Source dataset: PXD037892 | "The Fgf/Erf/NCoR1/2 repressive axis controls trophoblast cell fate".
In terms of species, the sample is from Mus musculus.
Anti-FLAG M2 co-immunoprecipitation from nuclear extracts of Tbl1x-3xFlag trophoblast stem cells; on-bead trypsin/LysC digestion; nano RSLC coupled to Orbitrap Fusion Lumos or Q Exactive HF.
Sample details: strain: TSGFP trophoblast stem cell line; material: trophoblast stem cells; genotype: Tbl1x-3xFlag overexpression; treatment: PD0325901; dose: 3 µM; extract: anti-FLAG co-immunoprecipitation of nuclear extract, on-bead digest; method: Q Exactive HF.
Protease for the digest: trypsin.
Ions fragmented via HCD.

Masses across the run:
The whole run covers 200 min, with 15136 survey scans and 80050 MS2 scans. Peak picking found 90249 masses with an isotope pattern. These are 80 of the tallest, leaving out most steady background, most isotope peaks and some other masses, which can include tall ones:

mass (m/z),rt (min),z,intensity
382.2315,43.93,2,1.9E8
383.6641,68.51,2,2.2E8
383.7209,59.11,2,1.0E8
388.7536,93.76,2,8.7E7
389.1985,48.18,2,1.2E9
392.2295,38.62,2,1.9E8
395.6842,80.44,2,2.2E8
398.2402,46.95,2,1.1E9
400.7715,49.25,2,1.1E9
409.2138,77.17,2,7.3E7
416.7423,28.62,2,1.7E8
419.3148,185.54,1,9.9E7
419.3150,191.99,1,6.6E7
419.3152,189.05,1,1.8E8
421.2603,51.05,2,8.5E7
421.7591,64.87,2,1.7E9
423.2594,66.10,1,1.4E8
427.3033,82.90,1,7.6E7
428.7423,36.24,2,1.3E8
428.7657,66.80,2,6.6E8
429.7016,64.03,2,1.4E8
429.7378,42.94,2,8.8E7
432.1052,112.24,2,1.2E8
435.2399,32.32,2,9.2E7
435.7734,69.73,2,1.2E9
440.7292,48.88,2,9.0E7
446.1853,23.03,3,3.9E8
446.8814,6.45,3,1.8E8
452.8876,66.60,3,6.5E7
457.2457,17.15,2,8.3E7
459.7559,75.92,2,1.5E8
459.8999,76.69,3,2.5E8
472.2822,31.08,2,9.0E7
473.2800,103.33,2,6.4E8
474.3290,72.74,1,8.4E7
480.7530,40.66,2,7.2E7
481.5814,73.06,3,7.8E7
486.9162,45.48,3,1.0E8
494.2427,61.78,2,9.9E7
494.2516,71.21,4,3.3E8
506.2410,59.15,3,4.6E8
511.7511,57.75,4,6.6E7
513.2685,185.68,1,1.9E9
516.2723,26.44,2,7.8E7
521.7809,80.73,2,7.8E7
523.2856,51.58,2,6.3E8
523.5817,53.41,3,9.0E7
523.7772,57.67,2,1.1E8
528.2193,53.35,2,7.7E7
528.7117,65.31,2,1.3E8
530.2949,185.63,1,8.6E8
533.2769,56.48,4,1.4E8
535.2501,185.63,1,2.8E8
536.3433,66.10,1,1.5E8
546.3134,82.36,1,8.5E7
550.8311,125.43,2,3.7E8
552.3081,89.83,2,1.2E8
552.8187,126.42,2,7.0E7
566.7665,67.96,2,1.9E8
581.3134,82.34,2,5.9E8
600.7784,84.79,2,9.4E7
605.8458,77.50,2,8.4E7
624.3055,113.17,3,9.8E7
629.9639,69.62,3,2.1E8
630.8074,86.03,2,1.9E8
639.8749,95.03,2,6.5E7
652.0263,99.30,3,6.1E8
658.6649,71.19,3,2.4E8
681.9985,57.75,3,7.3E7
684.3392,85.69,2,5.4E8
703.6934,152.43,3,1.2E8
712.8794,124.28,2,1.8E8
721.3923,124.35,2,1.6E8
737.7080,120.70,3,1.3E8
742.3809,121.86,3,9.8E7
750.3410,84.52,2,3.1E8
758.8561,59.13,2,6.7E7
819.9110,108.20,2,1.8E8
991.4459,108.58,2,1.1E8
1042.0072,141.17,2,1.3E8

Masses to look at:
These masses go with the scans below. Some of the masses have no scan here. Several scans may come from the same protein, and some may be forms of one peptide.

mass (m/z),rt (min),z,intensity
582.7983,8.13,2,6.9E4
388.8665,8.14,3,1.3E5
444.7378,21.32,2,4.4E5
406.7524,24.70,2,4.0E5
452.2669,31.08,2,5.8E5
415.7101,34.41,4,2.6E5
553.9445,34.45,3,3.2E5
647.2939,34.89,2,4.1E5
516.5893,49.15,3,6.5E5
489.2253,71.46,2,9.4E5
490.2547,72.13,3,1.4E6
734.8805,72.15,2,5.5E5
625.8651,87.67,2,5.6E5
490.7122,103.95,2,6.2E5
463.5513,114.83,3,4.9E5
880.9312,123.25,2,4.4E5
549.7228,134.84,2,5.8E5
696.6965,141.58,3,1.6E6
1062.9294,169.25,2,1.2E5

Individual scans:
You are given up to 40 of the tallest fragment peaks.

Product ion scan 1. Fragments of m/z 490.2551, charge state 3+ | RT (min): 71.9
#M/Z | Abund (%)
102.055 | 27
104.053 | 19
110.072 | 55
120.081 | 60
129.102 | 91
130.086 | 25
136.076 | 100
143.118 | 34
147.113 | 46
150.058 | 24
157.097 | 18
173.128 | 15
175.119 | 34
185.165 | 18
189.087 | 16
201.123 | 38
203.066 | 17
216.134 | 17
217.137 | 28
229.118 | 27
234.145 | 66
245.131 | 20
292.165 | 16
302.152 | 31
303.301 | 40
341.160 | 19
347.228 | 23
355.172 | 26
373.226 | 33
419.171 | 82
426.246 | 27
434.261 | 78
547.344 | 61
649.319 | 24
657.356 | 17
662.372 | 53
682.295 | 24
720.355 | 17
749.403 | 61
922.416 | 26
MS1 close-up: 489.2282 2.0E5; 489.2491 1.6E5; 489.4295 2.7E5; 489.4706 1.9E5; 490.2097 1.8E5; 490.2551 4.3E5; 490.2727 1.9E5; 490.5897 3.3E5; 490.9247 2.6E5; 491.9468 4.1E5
Marked peaks: 147.113: y1; 234.145: y2; 347.228: y3; 434.261: y4; 547.344: y5; 662.372: y6; 749.403: y7; 292.165: b2; 649.319: b5; 720.355: b6; 922.416: b8; 129.102: y1-18; 130.086: y1-17; 216.134: y2-18; 373.226: b3-18; 173.128: int LS-28; 201.123: int LS; 203.066: int SD; 229.118: int VE; 102.055: imm(E); 136.076: imm(Y)
Putative IDs:
  YKVEEASDLSISK | 99%

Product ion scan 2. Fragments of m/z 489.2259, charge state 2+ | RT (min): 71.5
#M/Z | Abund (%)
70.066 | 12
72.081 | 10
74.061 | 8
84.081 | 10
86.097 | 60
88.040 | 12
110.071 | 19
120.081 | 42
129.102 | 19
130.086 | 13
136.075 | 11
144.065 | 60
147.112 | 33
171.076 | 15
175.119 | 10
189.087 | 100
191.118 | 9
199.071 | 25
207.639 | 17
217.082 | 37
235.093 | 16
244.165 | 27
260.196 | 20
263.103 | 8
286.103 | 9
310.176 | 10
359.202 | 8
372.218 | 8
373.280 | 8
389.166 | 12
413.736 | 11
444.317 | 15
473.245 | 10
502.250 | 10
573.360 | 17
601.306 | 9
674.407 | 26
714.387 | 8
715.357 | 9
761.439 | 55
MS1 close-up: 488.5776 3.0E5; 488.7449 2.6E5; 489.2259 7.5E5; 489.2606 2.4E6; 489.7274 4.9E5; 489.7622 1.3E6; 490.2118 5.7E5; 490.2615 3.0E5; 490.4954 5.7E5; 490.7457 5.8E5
Marked peaks: 147.112: y1; 244.165: y2; 207.639: y4(2+); 715.357: y7; 129.102: y1-18; 130.086: y1-17; 235.093: a2; 70.066: imm(P); 72.081: imm(V); 84.081: imm(K-17); 86.097: imm(L/I); 88.040: imm(D)
Putative IDs:
  LC[Methylthio]ADDAVPK | 95%
Probably mixed in: FDLQNPSR (2+, m/z 488.75): 175.119: y1; 263.103: b2; 359.202: y3; 473.245: y4; 601.306: y5; 714.387: y6

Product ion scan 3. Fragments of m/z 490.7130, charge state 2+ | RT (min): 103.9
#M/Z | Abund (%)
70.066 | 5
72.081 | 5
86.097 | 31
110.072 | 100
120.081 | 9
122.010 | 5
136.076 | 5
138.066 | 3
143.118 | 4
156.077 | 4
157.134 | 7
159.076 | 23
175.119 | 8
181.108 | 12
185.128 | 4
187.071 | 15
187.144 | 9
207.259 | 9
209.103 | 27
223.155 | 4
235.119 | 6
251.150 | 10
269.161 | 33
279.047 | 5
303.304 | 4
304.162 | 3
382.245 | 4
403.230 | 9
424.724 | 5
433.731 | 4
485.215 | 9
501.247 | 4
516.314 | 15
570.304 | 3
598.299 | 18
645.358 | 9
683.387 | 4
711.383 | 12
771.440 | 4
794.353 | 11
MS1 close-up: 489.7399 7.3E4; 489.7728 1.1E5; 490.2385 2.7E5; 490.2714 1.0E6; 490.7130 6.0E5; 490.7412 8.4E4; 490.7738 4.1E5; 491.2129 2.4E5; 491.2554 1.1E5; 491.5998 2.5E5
Marked peaks: 175.119: y1; 304.162: y2; 403.230: y3; 516.314: y4; 645.358: y5; 794.353: y6; 187.071: b2; 159.076: a2; 72.081: imm(V); 86.097: imm(L/I)
Putative IDs:
  DAC[Methylthio]ELVER | 99%

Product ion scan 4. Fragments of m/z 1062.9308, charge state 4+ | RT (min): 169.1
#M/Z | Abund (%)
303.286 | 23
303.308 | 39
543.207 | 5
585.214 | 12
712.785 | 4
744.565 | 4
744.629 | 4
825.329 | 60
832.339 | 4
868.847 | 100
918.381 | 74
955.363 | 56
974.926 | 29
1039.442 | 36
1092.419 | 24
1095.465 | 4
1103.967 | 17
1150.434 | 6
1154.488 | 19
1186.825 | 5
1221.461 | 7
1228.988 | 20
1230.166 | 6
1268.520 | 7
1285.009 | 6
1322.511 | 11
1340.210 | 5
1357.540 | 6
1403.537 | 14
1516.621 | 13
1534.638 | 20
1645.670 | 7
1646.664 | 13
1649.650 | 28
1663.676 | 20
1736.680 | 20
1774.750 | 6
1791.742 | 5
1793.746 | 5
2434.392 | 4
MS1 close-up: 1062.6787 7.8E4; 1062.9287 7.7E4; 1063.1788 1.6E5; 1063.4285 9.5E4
Marked peaks: 585.214: y5; 955.363: y9; 1092.419: y10; 1322.511: y12; 1649.650: y15; 825.329: y15(2+); 1736.680: y16; 868.847: y16(2+); 918.381: y17(2+); 974.926: y18(2+); 1039.442: y19(2+); 1103.967: y20(2+); 1154.488: y21(2+); 1228.988: y22(2+); 1357.540: y24(2+); 1221.461: b10; 1534.638: b13; 1663.676: b14; 832.339: b14(2+); 1791.742: b15; 1150.434: b19(2+); 1774.750: b31(2+); 1095.465: y20-17(2+); 543.207: b5-18; 1403.537: b12-18; 1516.621: b13-18; 1645.670: b14-18; 1646.664: b14-17
Putative IDs:
  ETSQDMDEEREALEQC[Methylthio]TEELVSPETTEHPSADC[Methylthio]SSSR as its M+1 isotope | 90%

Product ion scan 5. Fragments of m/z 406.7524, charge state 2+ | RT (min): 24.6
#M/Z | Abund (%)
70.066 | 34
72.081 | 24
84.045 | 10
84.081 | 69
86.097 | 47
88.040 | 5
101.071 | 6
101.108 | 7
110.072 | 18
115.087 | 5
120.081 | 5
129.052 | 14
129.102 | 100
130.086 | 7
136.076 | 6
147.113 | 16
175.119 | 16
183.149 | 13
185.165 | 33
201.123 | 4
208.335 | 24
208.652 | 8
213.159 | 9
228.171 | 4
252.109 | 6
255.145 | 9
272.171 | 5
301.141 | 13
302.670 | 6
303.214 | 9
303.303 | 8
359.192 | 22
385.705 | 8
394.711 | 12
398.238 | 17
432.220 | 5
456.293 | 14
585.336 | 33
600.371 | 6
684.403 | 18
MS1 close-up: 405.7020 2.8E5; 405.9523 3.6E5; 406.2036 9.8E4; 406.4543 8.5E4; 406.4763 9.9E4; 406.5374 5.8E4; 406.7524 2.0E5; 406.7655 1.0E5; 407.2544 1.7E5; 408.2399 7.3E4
Marked peaks: 175.119: y1; 272.171: y2; 456.293: y4; 585.336: y5; 684.403: y6; 228.171: b2; 255.145: y2-17; 101.108: a1; 398.238: parent-17(2+); 70.066: imm(P); 72.081: imm(V); 84.045: imm(E-18); 84.081: imm(K-17); 86.097: imm(L/I)
Putative IDs:
  KVEALPR | 99%

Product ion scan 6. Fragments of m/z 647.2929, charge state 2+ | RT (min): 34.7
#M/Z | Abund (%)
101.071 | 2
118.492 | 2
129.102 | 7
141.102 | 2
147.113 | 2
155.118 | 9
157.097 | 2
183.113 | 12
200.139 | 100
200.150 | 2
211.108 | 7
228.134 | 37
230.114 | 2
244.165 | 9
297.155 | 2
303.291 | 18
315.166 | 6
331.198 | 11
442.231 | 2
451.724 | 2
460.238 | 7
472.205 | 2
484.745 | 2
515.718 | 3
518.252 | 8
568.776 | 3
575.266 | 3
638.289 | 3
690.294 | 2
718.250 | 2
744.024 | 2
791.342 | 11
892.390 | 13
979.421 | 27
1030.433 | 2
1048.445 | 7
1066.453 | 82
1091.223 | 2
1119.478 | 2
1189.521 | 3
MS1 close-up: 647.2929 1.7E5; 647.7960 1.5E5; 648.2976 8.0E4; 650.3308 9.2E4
Marked peaks: 147.113: y1; 244.165: y2; 331.198: y3; 460.238: y4; 575.266: y5; 690.294: y6; 791.342: y7; 892.390: y8; 979.421: y9; 1066.453: y10; 228.134: b2; 315.166: b3; 129.102: y1-18; 442.231: y4-18; 1048.445: y10-18; 211.108: b2-17; 297.155: b3-18; 200.139: a2; 638.289: parent-18(2+)
Putative IDs:
  NLSSTTDDESPK | 99%

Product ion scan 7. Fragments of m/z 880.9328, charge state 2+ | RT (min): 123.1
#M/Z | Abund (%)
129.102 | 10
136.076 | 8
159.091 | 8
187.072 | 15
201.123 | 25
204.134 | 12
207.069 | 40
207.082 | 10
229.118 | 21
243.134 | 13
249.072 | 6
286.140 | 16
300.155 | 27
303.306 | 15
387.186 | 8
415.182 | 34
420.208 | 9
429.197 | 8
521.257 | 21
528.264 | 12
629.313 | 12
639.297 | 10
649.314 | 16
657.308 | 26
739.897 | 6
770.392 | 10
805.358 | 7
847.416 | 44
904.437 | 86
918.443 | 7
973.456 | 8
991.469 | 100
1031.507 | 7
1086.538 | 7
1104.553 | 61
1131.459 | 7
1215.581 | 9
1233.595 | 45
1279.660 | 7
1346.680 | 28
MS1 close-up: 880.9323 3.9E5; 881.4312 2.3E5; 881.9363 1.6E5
Marked peaks: 204.134: y2; 420.208: y4; 521.257: y5; 649.314: y7; 847.416: y9; 904.437: y10; 991.469: y11; 1104.553: y12; 1233.595: y13; 1346.680: y14; 229.118: b2; 286.140: b3; 415.182: b4; 528.264: b5; 657.308: b6; 770.392: b7; 129.102: y1-18; 973.456: y11-18; 1086.538: y12-18; 1215.581: y13-18; 639.297: b6-18; 201.123: a2; 387.186: a4; 629.313: a6; 187.072: int GE; 243.134: int EL; 300.155: int LGE; 429.197: int GELE
Putative IDs:
  DLGELELSGPTGATTDGK | 99%

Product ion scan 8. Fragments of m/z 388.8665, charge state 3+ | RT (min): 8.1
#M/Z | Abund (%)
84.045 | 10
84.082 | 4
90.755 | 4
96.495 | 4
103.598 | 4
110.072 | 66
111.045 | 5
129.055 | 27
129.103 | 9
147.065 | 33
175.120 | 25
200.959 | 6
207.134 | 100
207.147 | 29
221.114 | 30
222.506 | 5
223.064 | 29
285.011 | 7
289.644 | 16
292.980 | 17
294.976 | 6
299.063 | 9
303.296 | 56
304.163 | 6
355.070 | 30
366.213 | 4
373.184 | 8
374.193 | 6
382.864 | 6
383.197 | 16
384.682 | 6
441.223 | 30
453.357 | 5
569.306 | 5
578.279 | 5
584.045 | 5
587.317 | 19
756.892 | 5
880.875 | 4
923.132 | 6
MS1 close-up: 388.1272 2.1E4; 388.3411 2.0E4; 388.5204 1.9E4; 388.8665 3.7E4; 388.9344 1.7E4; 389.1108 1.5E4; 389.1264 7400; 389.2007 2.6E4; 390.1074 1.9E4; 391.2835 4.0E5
Marked peaks: 175.120: y1; 304.163: y2; 441.223: y3; 221.114: y3(2+); 578.279: y4; 289.644: y4(2+); 373.184: b3; 587.317: b5; 569.306: b5-18; 382.864: parent-18(3+); 383.197: parent-17(3+); 84.045: imm(E-18); 110.072: imm(H)
Putative IDs:
  RSELTHHER | 99%

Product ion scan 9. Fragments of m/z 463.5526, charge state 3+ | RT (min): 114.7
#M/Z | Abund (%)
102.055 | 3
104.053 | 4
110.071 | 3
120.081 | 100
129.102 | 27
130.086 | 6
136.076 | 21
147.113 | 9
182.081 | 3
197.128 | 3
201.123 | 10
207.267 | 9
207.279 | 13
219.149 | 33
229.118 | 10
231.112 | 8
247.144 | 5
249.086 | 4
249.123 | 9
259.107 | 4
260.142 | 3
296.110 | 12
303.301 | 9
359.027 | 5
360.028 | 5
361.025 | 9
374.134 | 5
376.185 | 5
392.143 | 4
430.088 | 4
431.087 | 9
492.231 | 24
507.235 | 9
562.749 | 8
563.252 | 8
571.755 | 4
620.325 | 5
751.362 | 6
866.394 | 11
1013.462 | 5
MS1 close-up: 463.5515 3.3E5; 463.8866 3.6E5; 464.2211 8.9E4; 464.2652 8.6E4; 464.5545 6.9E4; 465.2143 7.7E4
Marked peaks: 147.113: y1; 296.110: y2; 492.231: y4; 620.325: y5; 751.362: y6; 866.394: y7; 1013.462: y8; 507.235: y8(2+); 571.755: y9(2+); 247.144: b2; 376.185: b3; 129.102: y1-18; 130.086: y1-17; 562.749: y9-18(2+); 219.149: a2; 197.128: int PV; 201.123: int VE-28; 229.118: int VE; 260.142: int MK; 374.134: int EFD-18; 392.143: int EFD; 102.055: imm(E); 104.053: imm(M); 120.081: imm(F); 563.252: y9-18(2+) isotope
Putative IDs:
  FVEFDMKPVC[Methylthio]K | 99%

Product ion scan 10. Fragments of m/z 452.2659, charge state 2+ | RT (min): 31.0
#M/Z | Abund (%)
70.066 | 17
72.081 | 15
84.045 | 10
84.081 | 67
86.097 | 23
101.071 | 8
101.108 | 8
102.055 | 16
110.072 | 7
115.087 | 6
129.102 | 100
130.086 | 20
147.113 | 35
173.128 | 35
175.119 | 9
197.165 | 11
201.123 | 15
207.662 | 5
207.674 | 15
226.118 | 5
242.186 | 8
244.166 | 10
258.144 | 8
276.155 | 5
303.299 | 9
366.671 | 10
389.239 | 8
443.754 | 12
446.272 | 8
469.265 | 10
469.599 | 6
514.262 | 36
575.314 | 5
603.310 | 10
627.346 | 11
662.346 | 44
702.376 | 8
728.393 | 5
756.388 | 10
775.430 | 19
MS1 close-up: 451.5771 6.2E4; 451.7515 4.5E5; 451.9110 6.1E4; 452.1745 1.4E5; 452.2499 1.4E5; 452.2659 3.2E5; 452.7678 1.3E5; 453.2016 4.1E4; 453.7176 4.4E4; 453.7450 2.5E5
Marked peaks: 175.119: y1; 446.272: y4; 575.314: y5; 662.346: y6; 775.430: y7; 242.186: b2; 101.108: a1; 443.754: parent-17(2+); 84.045: imm(E-18); 84.081: imm(K-17); 86.097: imm(L/I); 102.055: imm(E)
Putative IDs:
  KLSETLGR | 99%

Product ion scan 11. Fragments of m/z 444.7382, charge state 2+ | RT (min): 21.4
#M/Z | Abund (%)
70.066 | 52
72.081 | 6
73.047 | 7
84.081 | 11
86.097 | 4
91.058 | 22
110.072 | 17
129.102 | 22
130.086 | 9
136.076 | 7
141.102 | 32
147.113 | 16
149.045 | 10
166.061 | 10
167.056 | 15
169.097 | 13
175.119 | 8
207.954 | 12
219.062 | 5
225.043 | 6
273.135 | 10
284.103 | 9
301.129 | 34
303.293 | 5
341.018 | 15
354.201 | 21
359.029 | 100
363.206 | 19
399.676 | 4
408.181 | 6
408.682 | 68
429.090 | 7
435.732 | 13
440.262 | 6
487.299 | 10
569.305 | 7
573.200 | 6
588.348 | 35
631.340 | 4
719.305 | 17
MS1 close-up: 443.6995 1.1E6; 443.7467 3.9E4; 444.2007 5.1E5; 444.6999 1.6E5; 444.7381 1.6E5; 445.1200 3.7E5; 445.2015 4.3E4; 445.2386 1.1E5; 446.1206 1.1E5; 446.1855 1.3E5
Marked peaks: 175.119: y1; 487.299: y4; 588.348: y5; 363.206: y6(2+); 301.129: b2; 354.201: y6-18(2+); 273.135: a2; 435.732: parent-18(2+); 86.097: imm(L/I); 110.072: imm(H); 136.076: imm(Y)
Putative IDs:
  YHTAIQR | 98%

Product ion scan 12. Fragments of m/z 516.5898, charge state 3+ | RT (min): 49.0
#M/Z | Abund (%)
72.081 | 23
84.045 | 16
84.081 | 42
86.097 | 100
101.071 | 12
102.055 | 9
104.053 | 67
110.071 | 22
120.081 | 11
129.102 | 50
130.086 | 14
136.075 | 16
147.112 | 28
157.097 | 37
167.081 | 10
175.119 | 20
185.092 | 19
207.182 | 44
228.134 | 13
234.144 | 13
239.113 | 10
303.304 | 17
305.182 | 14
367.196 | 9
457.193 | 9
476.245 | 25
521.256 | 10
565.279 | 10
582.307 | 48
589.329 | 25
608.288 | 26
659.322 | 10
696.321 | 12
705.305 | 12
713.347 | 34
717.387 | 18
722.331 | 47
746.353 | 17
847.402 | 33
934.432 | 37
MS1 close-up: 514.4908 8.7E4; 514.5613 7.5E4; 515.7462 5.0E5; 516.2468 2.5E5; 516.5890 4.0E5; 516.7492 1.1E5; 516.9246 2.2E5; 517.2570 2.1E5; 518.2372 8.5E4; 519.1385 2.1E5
Marked peaks: 147.112: y1; 234.144: y2; 305.182: y3; 521.256: y5; 608.288: y6; 722.331: y7; 582.307: b5; 713.347: b6; 129.102: y1-18; 130.086: y1-17; 705.305: y7-17; 120.081: b2-18(2+); 565.279: b5-17; 696.321: b6-17; 228.134: int LN; 457.193: int PPMM; 84.045: imm(E-18); 84.081: imm(K-17); 86.097: imm(L/I); 101.071: imm(Q); 102.055: imm(E); 104.053: imm(M)
Putative IDs:
  KQPPMMLNSSEASK | 99%

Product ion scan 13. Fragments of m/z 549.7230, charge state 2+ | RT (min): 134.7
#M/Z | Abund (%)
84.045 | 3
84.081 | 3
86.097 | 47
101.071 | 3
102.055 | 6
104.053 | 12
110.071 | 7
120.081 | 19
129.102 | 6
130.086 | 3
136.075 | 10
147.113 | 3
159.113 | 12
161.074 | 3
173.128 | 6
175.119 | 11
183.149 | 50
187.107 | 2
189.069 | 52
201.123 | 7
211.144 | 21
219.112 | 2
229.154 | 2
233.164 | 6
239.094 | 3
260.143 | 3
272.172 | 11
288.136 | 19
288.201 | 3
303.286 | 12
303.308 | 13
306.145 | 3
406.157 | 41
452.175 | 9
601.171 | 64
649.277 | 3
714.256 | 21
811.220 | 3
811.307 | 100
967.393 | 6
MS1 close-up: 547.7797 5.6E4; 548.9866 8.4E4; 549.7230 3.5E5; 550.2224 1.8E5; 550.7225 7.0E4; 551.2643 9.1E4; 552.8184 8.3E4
Marked peaks: 175.119: y1; 452.175: y4; 601.171: y5; 714.256: y6; 811.307: y7; 406.157: y7(2+); 967.393: y9; 189.069: b2; 288.136: b3; 161.074: a2; 260.143: a3; 183.149: int PI-28; 211.144: int PI; 86.097: imm(L/I); 104.053: imm(M)
Putative IDs:
  MGVPIC[Methylthio]GAC[Methylthio]R | 99%

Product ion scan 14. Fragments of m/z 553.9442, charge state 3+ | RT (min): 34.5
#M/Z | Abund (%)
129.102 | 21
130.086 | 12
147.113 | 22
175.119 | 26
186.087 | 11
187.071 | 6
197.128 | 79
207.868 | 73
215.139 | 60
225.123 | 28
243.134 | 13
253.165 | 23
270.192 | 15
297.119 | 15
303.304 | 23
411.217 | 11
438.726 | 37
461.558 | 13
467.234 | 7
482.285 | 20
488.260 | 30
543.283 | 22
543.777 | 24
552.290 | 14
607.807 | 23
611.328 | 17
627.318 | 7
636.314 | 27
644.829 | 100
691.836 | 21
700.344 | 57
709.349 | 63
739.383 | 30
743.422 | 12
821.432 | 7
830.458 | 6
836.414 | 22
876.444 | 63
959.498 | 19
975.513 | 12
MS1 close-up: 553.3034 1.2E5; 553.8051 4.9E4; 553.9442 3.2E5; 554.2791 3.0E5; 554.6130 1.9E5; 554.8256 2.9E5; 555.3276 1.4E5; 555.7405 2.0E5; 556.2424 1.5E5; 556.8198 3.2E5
Marked peaks: 175.119: y1; 482.285: y4; 611.328: y5; 739.383: y6; 876.444: y7; 438.726: y7(2+); 975.513: y8; 488.260: y8(2+); 552.290: y9(2+); 644.829: y11(2+); 709.349: y12(2+); 243.134: b2; 270.192: y2-18; 543.283: y9-18(2+); 543.777: y9-17(2+); 607.807: y10-17(2+); 636.314: y11-17(2+); 700.344: y12-18(2+); 225.123: b2-18; 215.139: a2; 186.087: int GQ; 187.071: int EG
Putative IDs:
  ELEGQQVHQEGHLR | 99%

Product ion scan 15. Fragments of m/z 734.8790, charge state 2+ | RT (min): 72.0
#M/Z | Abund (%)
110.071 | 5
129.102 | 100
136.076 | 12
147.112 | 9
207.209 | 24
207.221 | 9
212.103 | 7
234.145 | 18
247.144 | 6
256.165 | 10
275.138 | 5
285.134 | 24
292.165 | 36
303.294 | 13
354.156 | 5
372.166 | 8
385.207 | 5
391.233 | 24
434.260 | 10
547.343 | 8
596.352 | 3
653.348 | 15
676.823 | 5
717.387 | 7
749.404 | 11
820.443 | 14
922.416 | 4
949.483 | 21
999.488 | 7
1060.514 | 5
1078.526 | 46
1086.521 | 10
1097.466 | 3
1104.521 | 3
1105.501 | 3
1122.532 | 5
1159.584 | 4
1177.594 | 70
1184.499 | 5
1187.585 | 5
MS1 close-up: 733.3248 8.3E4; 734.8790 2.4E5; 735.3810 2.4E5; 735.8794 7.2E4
The same neutral mass as scan 1, in a different charge state and at about the same time. Recurring here: that scan's b2, b8, y1, y2, y4, y5 and y7.
Marked peaks: 147.112: y1; 234.145: y2; 434.260: y4; 547.343: y5; 749.404: y7; 820.443: y8; 949.483: y9; 1078.526: y10; 1177.594: y11; 653.348: y12(2+); 292.165: b2; 391.233: b3; 922.416: b8; 1122.532: b10; 129.102: y1-18; 1060.514: y10-18; 1159.584: y11-18; 275.138: b2-17; 1104.521: b10-18; 1105.501: b10-17; 136.076: imm(Y)
Putative IDs:
  YKVEEASDLSISK | 99%

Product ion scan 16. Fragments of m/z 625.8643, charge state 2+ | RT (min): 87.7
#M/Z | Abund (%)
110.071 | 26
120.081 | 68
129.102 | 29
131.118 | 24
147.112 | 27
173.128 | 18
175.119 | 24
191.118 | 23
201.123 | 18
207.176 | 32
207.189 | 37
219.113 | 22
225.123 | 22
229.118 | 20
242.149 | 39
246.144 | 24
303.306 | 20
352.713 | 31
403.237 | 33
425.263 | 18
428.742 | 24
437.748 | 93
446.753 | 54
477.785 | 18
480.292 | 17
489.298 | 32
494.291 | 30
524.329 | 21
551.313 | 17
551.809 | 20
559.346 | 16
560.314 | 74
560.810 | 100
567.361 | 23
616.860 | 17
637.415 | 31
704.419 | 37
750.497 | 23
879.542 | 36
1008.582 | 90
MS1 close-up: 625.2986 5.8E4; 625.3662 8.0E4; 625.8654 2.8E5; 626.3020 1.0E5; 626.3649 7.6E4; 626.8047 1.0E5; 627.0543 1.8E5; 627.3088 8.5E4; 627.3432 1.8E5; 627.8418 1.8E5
Marked peaks: 246.144: y2; 567.361: b5; 704.419: b6; 352.713: b6(2+); 403.237: b7(2+); 446.753: b8(2+); 560.314: b10(2+); 229.118: y2-17; 437.748: b8-18(2+); 494.291: b9-18(2+); 551.313: b10-18(2+); 616.860: parent-18(2+); 110.071: imm(H)
Putative IDs:
  SRLPLHTSINL | 90%

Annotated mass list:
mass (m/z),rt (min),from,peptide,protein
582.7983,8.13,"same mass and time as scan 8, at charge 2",RSELTHHER,Znf568
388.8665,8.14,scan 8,RSELTHHER,Znf568
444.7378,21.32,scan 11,YHTAIQR,Lad1
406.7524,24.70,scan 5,KVEALPR,Lad1
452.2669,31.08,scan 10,KLSETLGR,Lims1
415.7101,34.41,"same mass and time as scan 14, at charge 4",ELEGQQVHQEGHLR,Znf568
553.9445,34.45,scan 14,ELEGQQVHQEGHLR,Znf568
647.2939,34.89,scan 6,NLSSTTDDESPK,Lad1
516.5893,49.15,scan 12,KQPPMMLNSSEASK,Kif11
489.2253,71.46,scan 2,LC[Methylthio]ADDAVPK,Tma16
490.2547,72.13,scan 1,YKVEEASDLSISK,Kif11
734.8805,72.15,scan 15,YKVEEASDLSISK,Kif11
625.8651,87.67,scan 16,SRLPLHTSINL,Kif11
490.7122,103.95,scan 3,DAC[Methylthio]ELVER,Tma16
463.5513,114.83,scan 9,FVEFDMKPVC[Methylthio]K,Lims1 (or a close relative)
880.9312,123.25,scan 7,DLGELELSGPTGATTDGK,Tma16
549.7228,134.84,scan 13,MGVPIC[Methylthio]GAC[Methylthio]R,Lims1
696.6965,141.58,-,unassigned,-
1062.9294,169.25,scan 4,ETSQDMDEEREALEQC[Methylthio]TEELVSPETTEHPSADC[Methylthio]SSSR as its M+1 isotope,Kif11

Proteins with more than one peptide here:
- Scans 1, 4, 12, 15 and 16: 4 peptides of Kinesin-like protein KIF11 (Kif11, Q6P9P6). These scans cover residues 953-1003 and 1029-1052 of its 1052 residues.
- Scans 2, 3 and 7: 3 peptides of Translation machinery-associated protein 16 (Tma16, Q9CR02). These scans cover residues 73-80, 161-169 and 182-199 of its 221 residues.
- Scans 5, 6 and 11: 3 peptides of Ladinin-1 (Lad1, P57016). These scans cover residues 36-47, 135-141 and 422-428 of its 528 residues.
- Scans 8 and 14: 2 peptides of Zinc finger protein 568 (Znf568, E9PYI1). These scans cover residues 239-252 and 599-607 of its 671 residues.
- Scans 9, 10 and 13: 3 peptides of LIM and senescent cell antigen-like-containing domain protein 1 (Lims1, Q99JW4). These scans cover residues 188-197, 291-301 and 317-324 of its 325 residues. 1 of the peptides could also come from a close relative.